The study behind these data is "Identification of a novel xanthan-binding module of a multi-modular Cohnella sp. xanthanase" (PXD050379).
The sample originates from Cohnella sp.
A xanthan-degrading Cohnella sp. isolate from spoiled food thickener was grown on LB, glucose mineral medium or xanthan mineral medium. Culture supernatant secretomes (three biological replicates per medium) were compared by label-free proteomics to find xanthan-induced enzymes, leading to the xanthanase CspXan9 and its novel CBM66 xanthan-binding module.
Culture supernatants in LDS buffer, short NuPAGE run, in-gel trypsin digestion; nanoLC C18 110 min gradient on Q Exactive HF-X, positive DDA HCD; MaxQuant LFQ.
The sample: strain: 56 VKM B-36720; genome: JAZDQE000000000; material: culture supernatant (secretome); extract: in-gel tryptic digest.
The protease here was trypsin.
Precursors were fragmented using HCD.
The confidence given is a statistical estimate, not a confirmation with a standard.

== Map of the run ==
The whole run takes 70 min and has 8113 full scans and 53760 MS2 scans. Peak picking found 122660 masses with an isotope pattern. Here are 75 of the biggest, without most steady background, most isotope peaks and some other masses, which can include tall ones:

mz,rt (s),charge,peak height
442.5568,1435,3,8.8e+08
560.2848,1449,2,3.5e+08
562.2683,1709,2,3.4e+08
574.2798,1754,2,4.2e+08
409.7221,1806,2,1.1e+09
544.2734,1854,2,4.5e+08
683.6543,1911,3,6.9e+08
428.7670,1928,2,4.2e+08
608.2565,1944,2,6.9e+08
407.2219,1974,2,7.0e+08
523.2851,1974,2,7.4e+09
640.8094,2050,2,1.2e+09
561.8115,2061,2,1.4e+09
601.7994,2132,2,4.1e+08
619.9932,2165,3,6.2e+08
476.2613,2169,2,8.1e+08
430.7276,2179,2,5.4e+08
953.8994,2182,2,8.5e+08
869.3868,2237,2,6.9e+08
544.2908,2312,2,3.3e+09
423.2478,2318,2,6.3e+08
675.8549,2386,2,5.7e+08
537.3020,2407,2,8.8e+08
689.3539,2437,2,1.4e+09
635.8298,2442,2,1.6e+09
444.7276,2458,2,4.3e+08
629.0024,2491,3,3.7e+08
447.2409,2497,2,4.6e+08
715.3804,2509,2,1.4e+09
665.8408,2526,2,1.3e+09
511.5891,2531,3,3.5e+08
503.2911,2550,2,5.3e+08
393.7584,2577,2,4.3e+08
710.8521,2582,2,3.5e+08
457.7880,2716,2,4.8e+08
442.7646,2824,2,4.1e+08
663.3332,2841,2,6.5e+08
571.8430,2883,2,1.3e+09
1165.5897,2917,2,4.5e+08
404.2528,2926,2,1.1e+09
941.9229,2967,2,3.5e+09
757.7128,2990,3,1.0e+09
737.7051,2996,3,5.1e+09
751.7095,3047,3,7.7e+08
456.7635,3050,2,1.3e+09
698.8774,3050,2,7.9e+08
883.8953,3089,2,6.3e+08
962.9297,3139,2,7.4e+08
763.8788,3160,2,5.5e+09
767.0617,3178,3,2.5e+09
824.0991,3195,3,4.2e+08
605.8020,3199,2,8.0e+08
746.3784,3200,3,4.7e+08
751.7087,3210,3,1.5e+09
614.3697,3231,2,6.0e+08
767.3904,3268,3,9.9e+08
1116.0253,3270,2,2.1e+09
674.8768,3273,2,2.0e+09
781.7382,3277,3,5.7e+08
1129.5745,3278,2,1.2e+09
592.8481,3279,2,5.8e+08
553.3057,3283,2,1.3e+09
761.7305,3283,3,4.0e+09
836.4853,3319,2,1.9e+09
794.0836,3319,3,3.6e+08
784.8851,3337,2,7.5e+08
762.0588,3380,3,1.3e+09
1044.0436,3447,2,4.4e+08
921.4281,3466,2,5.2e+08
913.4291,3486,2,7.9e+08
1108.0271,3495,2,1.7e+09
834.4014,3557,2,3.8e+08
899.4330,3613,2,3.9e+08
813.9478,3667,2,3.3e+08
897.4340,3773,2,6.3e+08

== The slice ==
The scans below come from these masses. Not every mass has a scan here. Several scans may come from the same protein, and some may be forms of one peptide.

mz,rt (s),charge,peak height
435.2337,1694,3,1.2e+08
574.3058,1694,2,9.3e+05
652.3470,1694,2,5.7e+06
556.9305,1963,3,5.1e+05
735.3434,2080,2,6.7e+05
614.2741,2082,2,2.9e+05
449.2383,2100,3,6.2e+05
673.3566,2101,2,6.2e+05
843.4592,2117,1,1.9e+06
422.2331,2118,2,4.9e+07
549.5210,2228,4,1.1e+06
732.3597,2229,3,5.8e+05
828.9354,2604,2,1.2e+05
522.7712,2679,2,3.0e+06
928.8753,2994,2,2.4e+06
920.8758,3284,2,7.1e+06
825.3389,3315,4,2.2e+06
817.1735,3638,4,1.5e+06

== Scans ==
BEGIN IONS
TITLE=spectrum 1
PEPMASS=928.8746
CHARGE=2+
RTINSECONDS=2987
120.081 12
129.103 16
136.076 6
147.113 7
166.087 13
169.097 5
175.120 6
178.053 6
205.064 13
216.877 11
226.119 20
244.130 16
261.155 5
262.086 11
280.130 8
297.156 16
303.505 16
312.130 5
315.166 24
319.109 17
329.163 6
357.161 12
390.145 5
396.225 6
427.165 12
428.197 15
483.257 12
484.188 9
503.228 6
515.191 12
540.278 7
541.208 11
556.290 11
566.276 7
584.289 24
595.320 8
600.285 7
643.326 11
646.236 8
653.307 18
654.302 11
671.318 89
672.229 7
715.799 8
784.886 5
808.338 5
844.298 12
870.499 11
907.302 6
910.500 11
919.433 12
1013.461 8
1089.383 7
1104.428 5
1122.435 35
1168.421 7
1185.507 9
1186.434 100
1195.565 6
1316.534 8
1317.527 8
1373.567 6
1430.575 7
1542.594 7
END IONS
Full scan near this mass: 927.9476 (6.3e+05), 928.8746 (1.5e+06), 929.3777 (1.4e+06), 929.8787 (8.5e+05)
Ion assignments: 1186.434 [y13+], 671.318 [b7+], 1122.435 [y13-CH4SO+], 315.166 [b3+], 226.119 [b2-H2O+], 653.307 [b7-H2O+], 319.109 [internal GGM(ox)G], 244.130 [b2+], 297.156 [b3-H2O+], 205.064 [internal GM(ox)], 166.087 [y1+], 483.257 [b5+], 427.165 [y4+], 515.191 [internal PGGMGD], 120.081 [immonium F], 844.298 [y9+], 357.161 [internal PAGM], 643.326 [a7+], 262.086 [internal GGM(ox)], 541.208 [y6+], 1185.507 [b13+], 484.188 [y5+], 1317.527 [b14+ M+1], 1013.461 [b11+], 715.799 [b16++], 1316.534 [b14+], 280.130 [y3+], 540.278 [b6+], 1168.421 [y13-H2O+], 1542.594 [y17+], 1430.575 [b16+], 1089.383 [y12+], 1373.567 [b15+], 169.097 [internal AP]
Candidate: DKAPAGMPGGMGDMGGM(ox)GGF - very strong
Protein: Chaperonin GroEL (groL, A0ABT6TC91, Cohnella hashimotonis)

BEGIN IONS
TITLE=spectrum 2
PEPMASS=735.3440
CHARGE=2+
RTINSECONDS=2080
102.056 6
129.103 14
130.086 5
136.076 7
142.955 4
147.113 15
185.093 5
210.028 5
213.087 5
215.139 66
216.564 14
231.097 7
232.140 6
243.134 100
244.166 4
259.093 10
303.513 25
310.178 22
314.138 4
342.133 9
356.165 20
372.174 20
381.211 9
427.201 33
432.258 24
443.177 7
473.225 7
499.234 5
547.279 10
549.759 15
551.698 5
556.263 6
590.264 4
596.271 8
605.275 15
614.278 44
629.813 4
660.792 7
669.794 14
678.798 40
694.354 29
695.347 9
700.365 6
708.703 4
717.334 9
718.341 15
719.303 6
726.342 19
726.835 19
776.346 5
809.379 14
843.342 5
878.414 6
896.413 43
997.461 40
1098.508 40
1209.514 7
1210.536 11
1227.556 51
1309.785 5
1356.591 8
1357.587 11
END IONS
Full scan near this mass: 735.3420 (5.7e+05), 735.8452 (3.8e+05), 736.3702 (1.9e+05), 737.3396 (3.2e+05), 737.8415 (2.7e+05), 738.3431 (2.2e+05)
Ion assignments: 243.134 [b2+], 215.139 [a2+], 1227.556 [y10+], 614.278 [y10++], 896.413 [y7+], 1098.508 [y9+], 678.798 [y11++], 997.461 [y8+], 694.354 [y5+], 432.258 [y3+], 372.174 [b3+], 726.835 [precursor-NH3++], 726.342 [precursor-H2O++], 605.275 [y10-H2O++], 147.113 [y1+], 549.759 [y9++], 129.103 [y1-H2O+], 809.379 [y6+], 669.794 [y11-H2O++], 1357.587 [y11+ M+1], 1210.536 [y10-NH3+], 547.279 [y4+], 259.093 [internal EE], 1356.591 [y11+], 231.097 [internal ET], 473.225 [b4+], 556.263 [b5-H2O+], 102.056 [immonium E], 130.086 [y1-NH3+], 213.087 [internal ET-H2O], 499.234 [y8++]
Candidate: IEETTSDFDREK - very strong
Protein: Chaperonin GroEL (groL, A0ABT6TC91, Cohnella hashimotonis)

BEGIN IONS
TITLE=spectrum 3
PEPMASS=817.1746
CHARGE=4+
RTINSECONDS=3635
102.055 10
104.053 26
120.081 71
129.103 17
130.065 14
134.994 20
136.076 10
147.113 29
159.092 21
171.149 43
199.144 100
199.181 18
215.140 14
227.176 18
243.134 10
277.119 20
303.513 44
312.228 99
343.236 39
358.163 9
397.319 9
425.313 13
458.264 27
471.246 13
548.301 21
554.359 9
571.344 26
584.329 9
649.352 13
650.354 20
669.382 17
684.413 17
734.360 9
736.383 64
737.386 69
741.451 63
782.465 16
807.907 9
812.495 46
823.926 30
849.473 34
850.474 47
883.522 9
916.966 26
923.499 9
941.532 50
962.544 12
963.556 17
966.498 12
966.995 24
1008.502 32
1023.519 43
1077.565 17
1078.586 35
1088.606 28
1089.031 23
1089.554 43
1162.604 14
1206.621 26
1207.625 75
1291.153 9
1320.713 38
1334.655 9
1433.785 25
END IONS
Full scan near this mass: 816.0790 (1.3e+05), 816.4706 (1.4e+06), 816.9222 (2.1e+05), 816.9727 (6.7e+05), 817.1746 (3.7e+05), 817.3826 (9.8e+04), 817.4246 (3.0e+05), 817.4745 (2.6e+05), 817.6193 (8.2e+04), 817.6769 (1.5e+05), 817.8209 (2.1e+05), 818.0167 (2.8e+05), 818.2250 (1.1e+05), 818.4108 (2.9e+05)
Ion assignments: 120.081 [immonium F], 741.451 [y7+], 941.532 [y9+], 812.495 [y8+], 1023.519 [b19++], 343.236 [y3+], 1008.502 [y28+++], 823.926 [b16++], 147.113 [y1+], 1088.606 [y10+], 458.264 [y4+], 571.344 [y5+], 104.053 [immonium M], 916.966 [b17++], 966.995 [b18++ M+1], 1089.031 [b20++], 159.092 [immonium W], 129.103 [y1-H2O+], 966.498 [b18++], 136.076 [immonium Y], 102.055 [immonium E], 883.522 [b8+], 358.163 [internal EEV]
Candidate: LKKEEVGVGYNAATGEWVNMFEAGIIDPVK as its M+1 isotope - strong
Protein: Chaperonin GroEL (groL, A0ABT6TC91, Cohnella hashimotonis)

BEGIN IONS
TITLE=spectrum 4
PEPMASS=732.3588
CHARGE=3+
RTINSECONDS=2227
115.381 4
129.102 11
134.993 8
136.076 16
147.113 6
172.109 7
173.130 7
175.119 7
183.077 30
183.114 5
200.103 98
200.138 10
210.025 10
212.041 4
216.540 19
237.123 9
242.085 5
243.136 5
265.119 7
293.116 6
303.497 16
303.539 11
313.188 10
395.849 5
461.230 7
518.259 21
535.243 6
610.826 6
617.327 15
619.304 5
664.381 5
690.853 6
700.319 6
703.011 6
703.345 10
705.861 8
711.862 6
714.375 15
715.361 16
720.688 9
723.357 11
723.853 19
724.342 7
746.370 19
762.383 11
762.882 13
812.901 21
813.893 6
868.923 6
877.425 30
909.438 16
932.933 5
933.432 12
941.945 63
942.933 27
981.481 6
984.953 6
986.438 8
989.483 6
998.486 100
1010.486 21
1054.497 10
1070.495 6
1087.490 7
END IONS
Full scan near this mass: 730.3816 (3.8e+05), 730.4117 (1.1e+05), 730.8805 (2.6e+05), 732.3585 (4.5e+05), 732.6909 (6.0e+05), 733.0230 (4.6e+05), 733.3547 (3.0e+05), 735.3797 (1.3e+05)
Ion assignments: 998.486 [y16++], 200.103 [b2+], 941.945 [y15++], 183.077 [b2-NH3+], 877.425 [y14++], 812.901 [y13++], 762.882 [y12++ M+1], 933.432 [y15-NH3++], 762.383 [y12++], 703.345 [y11-NH3++], 313.188 [b3+], 175.119 [y1+], 172.109 [a2+], 610.826 [y9++], 989.483 [y16-H2O++], 711.862 [y11++], 932.933 [y15-H2O++], 243.136 [internal IE]
Candidate: AQIEETTSDFDREKLQER - strong
Protein: Chaperonin GroEL (groL, A0ABT6TC91, Cohnella hashimotonis)

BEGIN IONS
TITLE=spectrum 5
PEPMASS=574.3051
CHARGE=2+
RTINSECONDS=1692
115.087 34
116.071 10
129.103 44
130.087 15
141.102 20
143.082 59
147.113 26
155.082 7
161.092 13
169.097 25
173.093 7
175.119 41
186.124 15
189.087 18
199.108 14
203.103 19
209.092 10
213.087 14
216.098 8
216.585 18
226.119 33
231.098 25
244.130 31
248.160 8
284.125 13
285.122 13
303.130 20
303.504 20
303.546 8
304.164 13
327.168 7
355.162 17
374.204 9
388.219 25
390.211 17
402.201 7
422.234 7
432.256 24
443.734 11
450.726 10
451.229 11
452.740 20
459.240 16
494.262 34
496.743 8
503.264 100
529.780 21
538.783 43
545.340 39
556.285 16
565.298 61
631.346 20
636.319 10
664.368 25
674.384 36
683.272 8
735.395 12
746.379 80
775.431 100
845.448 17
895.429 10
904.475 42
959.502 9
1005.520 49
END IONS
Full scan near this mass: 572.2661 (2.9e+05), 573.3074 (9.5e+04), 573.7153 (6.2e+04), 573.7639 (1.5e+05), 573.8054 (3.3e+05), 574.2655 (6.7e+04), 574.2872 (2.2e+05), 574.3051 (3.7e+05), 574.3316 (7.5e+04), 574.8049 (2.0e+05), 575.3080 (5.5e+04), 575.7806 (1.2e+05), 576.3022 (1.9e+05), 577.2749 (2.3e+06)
Ion assignments: 775.431 [y6+], 503.264 [y8++], 565.298 [precursor-H2O++], 143.082 [b2+], 1005.520 [y8+], 538.783 [y9++], 904.475 [y7+], 175.119 [y1+], 545.340 [y4+], 674.384 [y5+], 115.087 [a2+], 494.262 [y8-H2O++], 226.119 [b3-H2O+], 244.130 [b3+], 388.219 [y6++], 231.098 [internal TE], 432.256 [y3+], 529.780 [y9-H2O++], 452.740 [y7++], 203.103 [internal TE-CO], 355.162 [b4-H2O+], 213.087 [internal TE-H2O], 304.164 [y2+], 443.734 [y7-H2O++], 155.082 [internal AT-H2O], 173.093 [internal AT]
Candidate: AATETELKER - very strong
Protein: Chaperonin GroEL (groL, A0ABT6TC91, Cohnella hashimotonis)

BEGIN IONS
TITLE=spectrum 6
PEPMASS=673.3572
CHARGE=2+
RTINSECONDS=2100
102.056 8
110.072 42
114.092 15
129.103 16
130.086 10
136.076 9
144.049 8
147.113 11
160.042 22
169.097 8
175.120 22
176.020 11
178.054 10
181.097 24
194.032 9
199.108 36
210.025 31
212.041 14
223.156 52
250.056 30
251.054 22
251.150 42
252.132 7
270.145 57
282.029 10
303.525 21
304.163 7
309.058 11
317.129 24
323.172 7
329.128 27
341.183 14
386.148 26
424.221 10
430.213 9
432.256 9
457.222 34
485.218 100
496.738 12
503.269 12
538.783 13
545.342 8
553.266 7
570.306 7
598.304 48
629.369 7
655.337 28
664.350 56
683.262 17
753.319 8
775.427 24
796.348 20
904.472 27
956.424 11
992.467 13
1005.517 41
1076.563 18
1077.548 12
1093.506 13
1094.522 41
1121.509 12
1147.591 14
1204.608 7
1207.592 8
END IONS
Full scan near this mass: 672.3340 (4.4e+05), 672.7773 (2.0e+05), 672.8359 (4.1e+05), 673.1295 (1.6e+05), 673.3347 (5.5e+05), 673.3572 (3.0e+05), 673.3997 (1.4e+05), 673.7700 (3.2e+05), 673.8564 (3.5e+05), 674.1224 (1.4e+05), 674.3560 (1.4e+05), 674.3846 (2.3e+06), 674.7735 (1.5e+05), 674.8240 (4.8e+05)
Against scan 5, this peptide measures about 198.10 Da heavier. The peaks in common include scan 5's y2+, y3+, y4+, y6+, y7+, y8+, y8++ and y9++. Shifted by that mass: that scan's b2+ to 341.183 (b4+ here).
Ion assignments: 270.145 [b3+], 664.350 [precursor-H2O++], 1005.517 [y8+], 199.108 [b2+], 904.472 [y7+], 181.097 [b2-H2O+], 775.427 [y6+], 175.120 [y1+], 1076.563 [y9+], 114.092 [a1+], 341.183 [b4+], 1147.591 [y10+], 538.783 [y9++], 503.269 [y8++], 424.221 [b5-H2O+], 432.256 [y3+], 102.056 [immonium E], 545.342 [y4+], 553.266 [b6-H2O+], 1204.608 [y11+], 252.132 [b3-H2O+], 304.163 [y2+], 323.172 [b4-H2O+]
Candidate: (ac)-VGAATETELKER - moderate
Protein: Chaperonin GroEL (groL, A0ABT6TC91, Cohnella hashimotonis), if the peptide is right

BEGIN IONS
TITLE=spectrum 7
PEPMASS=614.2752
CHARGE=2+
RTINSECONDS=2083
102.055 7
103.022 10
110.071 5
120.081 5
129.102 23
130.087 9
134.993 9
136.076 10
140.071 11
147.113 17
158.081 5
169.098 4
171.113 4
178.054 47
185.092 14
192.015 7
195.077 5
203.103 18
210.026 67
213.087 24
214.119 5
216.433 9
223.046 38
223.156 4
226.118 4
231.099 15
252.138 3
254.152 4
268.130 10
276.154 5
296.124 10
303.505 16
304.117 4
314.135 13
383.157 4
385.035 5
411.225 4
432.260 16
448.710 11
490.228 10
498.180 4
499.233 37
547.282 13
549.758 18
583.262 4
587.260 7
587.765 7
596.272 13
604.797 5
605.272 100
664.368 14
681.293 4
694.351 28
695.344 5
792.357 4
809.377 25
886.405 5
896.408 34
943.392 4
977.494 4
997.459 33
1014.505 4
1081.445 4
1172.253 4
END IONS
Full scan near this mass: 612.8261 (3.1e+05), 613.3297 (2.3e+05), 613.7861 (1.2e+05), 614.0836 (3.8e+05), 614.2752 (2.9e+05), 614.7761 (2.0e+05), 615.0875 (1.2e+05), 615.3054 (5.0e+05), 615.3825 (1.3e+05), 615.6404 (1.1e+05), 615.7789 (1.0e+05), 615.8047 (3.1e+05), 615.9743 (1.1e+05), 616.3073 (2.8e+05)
Against scan 2, the neutral mass is about 242.14 Da lighter. The two peak together, so the shorter may have broken off the longer in the ion source. The peaks in common include scan 2's y3+, y4+, y5+, y6+, y7+, y8+, y8++ and y9++.
Ion assignments: 605.272 [precursor-H2O++], 499.233 [y8++], 896.408 [y7+], 997.459 [y8+], 694.351 [y5+], 809.377 [y6+], 213.087 [b2-H2O+], 129.102 [y1-H2O+], 203.103 [a2+], 549.758 [y9++], 147.113 [y1+], 432.260 [y3+], 231.099 [b2+], 314.135 [b3-H2O+], 547.282 [y4+], 448.710 [y7++], 490.228 [y8-H2O++], 130.087 [y1-NH3+], 102.055 [a1+], 120.081 [immonium F], 276.154 [y2+], 1081.445 [b9+], 792.357 [y6-NH3+]
Candidate: ETTSDFDREK - very strong
Protein: Chaperonin GroEL (groL, A0ABT6TC91, Cohnella hashimotonis)

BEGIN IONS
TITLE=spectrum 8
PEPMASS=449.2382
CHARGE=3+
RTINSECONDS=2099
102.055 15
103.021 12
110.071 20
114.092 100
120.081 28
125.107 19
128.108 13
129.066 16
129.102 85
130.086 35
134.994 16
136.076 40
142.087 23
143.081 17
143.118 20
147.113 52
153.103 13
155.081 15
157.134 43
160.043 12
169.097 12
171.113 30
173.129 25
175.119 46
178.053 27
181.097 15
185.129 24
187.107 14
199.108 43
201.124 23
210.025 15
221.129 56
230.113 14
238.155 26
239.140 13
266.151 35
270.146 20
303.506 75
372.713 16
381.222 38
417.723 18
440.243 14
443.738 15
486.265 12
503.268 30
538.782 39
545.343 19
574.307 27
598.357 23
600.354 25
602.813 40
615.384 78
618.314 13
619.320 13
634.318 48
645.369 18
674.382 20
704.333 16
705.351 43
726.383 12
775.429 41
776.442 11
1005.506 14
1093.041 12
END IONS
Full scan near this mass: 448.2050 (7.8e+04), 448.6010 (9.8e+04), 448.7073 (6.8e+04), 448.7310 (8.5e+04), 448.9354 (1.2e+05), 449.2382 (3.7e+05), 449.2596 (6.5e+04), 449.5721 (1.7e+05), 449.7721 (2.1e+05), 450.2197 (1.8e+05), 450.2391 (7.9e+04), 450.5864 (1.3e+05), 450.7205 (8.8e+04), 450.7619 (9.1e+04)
Against scan 5, this peptide measures about 198.10 Da heavier. Shared peaks include scan 5's y1+, y4+, y5+, y6+, y8+, y8++ and y9++.
Ion assignments: 114.092 [a1+], 175.119 [y1+], 199.108 [b2+], 775.429 [y6+], 602.813 [y11++], 538.782 [y9++], 171.113 [a2+], 503.268 [y8++], 574.307 [y10++], 142.087 [b1+], 270.146 [b3+], 674.382 [y5+], 545.343 [y4+], 181.097 [b2-H2O+], 443.738 [y7-H2O++], 102.055 [immonium E], 1005.506 [y8+]
Candidate: (ac)-VGAATETELKER - moderate
Protein: Chaperonin GroEL (groL, A0ABT6TC91, Cohnella hashimotonis), if the peptide is right

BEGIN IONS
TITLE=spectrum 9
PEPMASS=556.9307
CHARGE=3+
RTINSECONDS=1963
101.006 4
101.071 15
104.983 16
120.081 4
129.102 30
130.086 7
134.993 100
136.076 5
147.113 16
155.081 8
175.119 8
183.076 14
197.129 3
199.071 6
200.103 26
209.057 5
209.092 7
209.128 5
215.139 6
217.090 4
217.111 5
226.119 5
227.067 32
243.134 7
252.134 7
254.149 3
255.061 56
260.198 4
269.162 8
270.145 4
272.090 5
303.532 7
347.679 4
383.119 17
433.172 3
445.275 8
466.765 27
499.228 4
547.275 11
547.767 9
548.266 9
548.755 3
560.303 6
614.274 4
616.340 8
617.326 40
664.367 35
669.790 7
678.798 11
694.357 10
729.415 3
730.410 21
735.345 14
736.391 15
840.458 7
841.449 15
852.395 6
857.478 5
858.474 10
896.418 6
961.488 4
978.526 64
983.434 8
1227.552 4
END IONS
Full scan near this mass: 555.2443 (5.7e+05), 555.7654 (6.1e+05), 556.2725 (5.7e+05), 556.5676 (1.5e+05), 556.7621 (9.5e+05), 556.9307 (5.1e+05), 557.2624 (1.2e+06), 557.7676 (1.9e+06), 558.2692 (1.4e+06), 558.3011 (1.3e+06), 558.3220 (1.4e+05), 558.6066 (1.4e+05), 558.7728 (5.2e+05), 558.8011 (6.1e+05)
Relative to scan 2, the neutral mass is about 199.10 Da heavier. Shared peaks include scan 2's y1+, y4+, y5+, y7+, y8++, y10+, y10++ and y11++.
Ion assignments: 129.102 [y1-H2O+], 200.103 [b2+], 147.113 [y1+], 101.071 [immonium Q], 183.076 [b2-NH3+], 735.345 [y12++], 678.798 [y11++], 547.275 [y4+], 694.357 [y5+], 130.086 [y1-NH3+], 669.790 [y11-H2O++], 896.418 [y7+], 120.081 [immonium F], 614.274 [y10++], 347.679 [y5++], 1227.552 [y10+], 499.228 [y8++]
Candidate: AQIEETTSDFDREK - very strong
Protein: Chaperonin GroEL (groL, A0ABT6TC91, Cohnella hashimotonis)

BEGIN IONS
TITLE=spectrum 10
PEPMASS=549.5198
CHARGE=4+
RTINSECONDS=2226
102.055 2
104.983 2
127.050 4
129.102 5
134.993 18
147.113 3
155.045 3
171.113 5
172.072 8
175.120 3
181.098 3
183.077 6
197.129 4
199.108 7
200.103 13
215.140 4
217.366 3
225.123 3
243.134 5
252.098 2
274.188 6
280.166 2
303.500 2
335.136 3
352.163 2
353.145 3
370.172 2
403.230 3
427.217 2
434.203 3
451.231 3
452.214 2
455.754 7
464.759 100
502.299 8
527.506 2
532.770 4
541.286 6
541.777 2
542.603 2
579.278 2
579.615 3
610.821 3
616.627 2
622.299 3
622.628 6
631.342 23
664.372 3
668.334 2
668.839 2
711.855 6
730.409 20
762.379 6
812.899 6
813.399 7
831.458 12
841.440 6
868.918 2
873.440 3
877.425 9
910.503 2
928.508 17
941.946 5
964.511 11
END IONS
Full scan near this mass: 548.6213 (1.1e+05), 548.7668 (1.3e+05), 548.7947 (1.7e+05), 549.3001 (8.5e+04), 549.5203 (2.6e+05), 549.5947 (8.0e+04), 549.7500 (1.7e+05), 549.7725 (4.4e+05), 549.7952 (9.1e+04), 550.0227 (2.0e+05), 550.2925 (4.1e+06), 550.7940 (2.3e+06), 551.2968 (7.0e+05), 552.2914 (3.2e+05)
Same neutral mass as scan 4, in a different charge state and at about the same time. Shared peaks include that scan's b2+, y1+, y9++, y11++, y12++, y13++, y14++ and y15++.
Ion assignments: 200.103 [b2+], 877.425 [y14++], 813.399 [y13++ M+1], 711.855 [y11++], 812.899 [y13++], 762.379 [y12++], 183.077 [b2-NH3+], 941.946 [y15++], 175.120 [y1+], 610.821 [y9++], 868.918 [y14-NH3++], 668.839 [y10++ M+1], 102.055 [immonium E], 668.334 [y10++]
Candidate: AQIEETTSDFDREKLQER - strong
Protein: Chaperonin GroEL (groL, A0ABT6TC91, Cohnella hashimotonis)

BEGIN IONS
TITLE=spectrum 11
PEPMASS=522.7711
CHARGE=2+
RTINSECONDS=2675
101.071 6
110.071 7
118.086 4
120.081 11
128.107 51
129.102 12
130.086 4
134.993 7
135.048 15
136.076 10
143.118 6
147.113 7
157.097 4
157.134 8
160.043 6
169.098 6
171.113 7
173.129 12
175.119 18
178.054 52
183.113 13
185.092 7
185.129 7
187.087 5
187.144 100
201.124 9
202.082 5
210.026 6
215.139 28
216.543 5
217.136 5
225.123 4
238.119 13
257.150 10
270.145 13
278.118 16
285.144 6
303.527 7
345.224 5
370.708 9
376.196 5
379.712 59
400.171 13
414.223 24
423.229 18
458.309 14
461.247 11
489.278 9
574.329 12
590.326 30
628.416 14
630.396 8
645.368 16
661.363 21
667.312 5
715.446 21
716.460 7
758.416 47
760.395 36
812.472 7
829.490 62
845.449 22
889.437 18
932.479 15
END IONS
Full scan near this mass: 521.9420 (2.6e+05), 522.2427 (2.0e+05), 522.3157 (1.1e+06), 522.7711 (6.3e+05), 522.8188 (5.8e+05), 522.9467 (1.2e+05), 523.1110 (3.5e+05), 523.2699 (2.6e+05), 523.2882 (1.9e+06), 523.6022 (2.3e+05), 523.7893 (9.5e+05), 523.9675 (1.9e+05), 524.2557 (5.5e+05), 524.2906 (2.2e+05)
Ion assignments: 128.107 [a1+], 760.395 [y7+], 175.119 [y1+], 889.437 [y8+], 645.368 [y6+], 400.171 [b3+], 574.329 [y5+], 461.247 [y4+], 257.150 [a2+], 285.144 [b2+]
Candidate: (ac)-IEDALNATR - strong
Protein: Chaperonin GroEL (groL, A0ABT6TC91, Cohnella hashimotonis)

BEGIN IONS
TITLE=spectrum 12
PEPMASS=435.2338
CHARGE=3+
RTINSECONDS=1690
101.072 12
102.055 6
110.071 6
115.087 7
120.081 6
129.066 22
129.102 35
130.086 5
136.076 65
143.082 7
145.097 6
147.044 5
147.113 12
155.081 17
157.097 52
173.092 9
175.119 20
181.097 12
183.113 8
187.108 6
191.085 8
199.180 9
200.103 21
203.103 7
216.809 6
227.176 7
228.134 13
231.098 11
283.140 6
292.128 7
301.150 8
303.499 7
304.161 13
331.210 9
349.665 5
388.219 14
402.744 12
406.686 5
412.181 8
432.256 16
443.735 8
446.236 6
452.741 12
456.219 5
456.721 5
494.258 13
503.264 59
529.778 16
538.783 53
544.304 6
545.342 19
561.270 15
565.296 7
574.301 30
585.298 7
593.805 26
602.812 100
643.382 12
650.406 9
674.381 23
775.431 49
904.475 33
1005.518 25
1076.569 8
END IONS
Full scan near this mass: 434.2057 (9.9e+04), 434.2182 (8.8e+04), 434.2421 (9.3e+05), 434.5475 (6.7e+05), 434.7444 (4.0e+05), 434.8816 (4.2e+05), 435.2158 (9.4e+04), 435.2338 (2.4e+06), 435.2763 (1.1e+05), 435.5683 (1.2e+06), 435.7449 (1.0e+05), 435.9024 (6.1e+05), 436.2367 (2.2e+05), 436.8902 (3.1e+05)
Relative to scan 5, the neutral mass is about 156.08 Da heavier. The two peak together, so the shorter may have broken off the longer in the ion source. Recurring here: scan 5's y5+, y6+, y6++, y7+, y7++, y8+, y8++ and y9++.
Ion assignments: 602.812 [y11++], 503.264 [y8++], 538.783 [y9++], 157.097 [b2+], 775.431 [y6+], 129.102 [a2+], 904.475 [y7+], 574.301 [y10++], 593.805 [y11-H2O++], 1005.518 [y8+], 674.381 [y5+], 129.066 [internal GA], 200.103 [internal GAA], 175.119 [y1+], 545.342 [y4+], 155.081 [internal AT-H2O], 432.256 [y3+], 529.778 [y9-H2O++], 388.219 [y6++], 304.161 [y2+], 228.134 [b3+], 494.258 [y8-H2O++], 452.741 [y7++], 101.072 [internal GA-CO], 231.098 [internal TE], 173.092 [internal AT], 301.150 [internal GAAT], 443.735 [y7-H2O++], 565.296 [b11++], 203.103 [internal TE-CO], 115.087 [internal AA-CO], 143.082 [internal AA], 145.097 [internal AT-CO], 102.055 [immonium E]
Candidate: VGAATETELKER - very strong
Protein: Chaperonin GroEL (groL, A0ABT6TC91, Cohnella hashimotonis)

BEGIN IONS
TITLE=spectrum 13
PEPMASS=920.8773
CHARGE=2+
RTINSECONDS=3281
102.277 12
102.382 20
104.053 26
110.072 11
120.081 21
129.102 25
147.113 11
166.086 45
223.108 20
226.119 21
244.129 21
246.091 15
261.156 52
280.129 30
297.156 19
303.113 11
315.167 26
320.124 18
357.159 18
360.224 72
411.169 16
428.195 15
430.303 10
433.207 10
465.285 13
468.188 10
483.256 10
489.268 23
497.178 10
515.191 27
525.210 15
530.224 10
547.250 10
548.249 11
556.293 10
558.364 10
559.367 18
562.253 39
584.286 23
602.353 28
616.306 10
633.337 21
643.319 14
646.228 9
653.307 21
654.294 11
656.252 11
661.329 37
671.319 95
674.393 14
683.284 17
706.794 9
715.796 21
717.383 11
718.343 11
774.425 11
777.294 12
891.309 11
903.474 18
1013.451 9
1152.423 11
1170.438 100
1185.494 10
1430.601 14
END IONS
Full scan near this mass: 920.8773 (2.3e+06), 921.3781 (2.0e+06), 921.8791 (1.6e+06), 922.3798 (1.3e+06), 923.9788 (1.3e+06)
Against scan 1, the neutral mass is about 15.99 Da lighter. The peaks in common include scan 1's b3+, b5+, b7+, b11+, b13+, b16++, y1+ and y3+. Shifted by that mass: scan 1's y4+ to 411.169, y5+ to 468.188, y6+ to 525.210, y13+ to 1170.438.
Ion assignments: 1170.438 [y13+], 671.319 [b7+], 166.086 [y1+], 280.129 [y3+], 515.191 [internal PGGMGD], 104.053 [immonium M], 315.167 [b3+], 226.119 [b2-H2O+], 715.796 [b16++], 120.081 [immonium F], 653.307 [b7-H2O+], 244.129 [b2+], 223.108 [y2+], 297.156 [b3-H2O+], 357.159 [internal PAGM], 411.169 [y4+], 246.091 [internal GGM], 525.210 [y6+], 643.319 [a7+], 656.252 [y7+], 654.294 [b7-NH3+], 1152.423 [y13-H2O+], 303.113 [internal GGMG], 483.256 [b5+], 1185.494 [b13+], 468.188 [y5+], 706.794 [b16-H2O++], 1013.451 [b11+]
Candidate: DKAPAGMPGGMGDMGGMGGF - very strong
Protein: Chaperonin GroEL (groL, A0ABT6TC91, Cohnella hashimotonis)

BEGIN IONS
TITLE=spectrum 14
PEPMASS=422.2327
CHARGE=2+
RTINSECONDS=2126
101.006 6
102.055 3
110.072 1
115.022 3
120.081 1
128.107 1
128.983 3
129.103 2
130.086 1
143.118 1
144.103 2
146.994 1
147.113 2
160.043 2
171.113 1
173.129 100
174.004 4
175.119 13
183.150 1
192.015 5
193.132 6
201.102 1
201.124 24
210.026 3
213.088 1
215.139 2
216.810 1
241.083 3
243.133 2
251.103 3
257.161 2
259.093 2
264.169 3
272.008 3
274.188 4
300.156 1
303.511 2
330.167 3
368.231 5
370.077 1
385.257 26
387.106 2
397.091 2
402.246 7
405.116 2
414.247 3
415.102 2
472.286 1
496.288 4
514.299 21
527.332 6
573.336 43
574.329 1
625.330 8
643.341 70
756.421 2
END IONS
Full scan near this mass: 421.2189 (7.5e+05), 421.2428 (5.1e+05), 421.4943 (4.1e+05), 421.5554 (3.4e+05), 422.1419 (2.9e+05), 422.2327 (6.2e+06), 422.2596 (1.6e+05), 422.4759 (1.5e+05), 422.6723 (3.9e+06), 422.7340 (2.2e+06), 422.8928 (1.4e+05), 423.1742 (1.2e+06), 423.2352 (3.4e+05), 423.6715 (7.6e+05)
Ion assignments: 173.129 [a2+], 643.341 [y5+], 385.257 [y3+], 201.124 [b2+], 514.299 [y4+], 175.119 [y1+], 625.330 [y5-H2O+], 368.231 [y3-NH3+], 496.288 [y4-H2O+], 330.167 [b3+], 241.083 [internal EE-H2O], 102.055 [immonium E], 243.133 [internal LE], 215.139 [internal LE-CO], 259.093 [internal EE], 756.421 [y6+]
Candidate: SLEEPIR - very strong
Protein: Chaperonin GroEL (groL, A0ABT6TC91, Cohnella hashimotonis)

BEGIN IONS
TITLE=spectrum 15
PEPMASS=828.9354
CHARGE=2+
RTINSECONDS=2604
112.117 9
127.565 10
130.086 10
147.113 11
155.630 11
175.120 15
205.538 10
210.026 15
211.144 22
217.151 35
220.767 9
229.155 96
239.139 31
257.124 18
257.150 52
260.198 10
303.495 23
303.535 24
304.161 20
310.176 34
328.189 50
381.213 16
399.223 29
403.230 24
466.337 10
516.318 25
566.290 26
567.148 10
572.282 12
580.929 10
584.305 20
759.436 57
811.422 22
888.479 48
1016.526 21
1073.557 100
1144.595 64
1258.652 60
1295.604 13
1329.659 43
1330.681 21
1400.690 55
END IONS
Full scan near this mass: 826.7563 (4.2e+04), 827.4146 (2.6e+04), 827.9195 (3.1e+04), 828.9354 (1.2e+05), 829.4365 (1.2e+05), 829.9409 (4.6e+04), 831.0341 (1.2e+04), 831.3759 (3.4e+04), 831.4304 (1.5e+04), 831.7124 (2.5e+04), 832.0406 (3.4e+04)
Ion assignments: 1073.557 [y10+], 229.155 [a2+], 1144.595 [y11+], 1258.652 [y12+], 759.436 [y7+], 257.150 [b2+], 328.189 [b3+], 888.479 [y8+], 1329.659 [y13+], 310.176 [b3-H2O+], 239.139 [b2-H2O+], 399.223 [b4+], 566.290 [b6-H2O+], 516.318 [y4+], 403.230 [y3+], 1016.526 [y9+], 584.305 [b6+], 304.161 [y2+], 257.124 [internal AAN], 381.213 [b4-H2O+], 175.120 [y1+]
Candidate: (ac)-TIAANAGQEGSVIVER - weak
Protein: Chaperonin GroEL (groL, A0ABT6TC91, Cohnella hashimotonis), if the peptide is right

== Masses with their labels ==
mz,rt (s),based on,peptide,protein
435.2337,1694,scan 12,VGAATETELKER,groL
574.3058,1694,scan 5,AATETELKER,groL
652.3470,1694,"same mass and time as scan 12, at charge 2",VGAATETELKER,groL
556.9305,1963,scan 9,AQIEETTSDFDREK,groL
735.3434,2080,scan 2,IEETTSDFDREK,groL
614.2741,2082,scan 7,ETTSDFDREK,groL
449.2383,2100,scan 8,(ac)-VGAATETELKER (uncertain),"groL, if the peptide is right"
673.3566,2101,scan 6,(ac)-VGAATETELKER (uncertain),"groL, if the peptide is right"
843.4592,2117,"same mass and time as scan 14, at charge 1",SLEEPIR,groL
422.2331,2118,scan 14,SLEEPIR,groL
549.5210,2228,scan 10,AQIEETTSDFDREKLQER,groL
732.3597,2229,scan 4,AQIEETTSDFDREKLQER,groL
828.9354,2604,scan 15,(ac)-TIAANAGQEGSVIVER (only a guess),"groL, if the peptide is right"
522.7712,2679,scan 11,(ac)-IEDALNATR,groL
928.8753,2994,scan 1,DKAPAGMPGGMGDMGGM(ox)GGF,groL
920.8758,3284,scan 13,DKAPAGMPGGMGDMGGMGGF,groL
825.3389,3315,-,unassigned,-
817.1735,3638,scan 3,LKKEEVGVGYNAATGEWVNMFEAGIIDPVK as its M+1 isotope,groL

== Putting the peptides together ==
- Scans 1, 2, 3, 4, 5, 7, 9, 10, 11, 12, 13 and 14: 10 peptides of Chaperonin GroEL (groL, A0ABT6TC91, Cohnella hashimotonis). These scans cover residues 349-366, 379-390, 394-402, 443-449, 466-495 and 525-544 of its 544 residues. Scans 6, 8 and 15 may belong here too.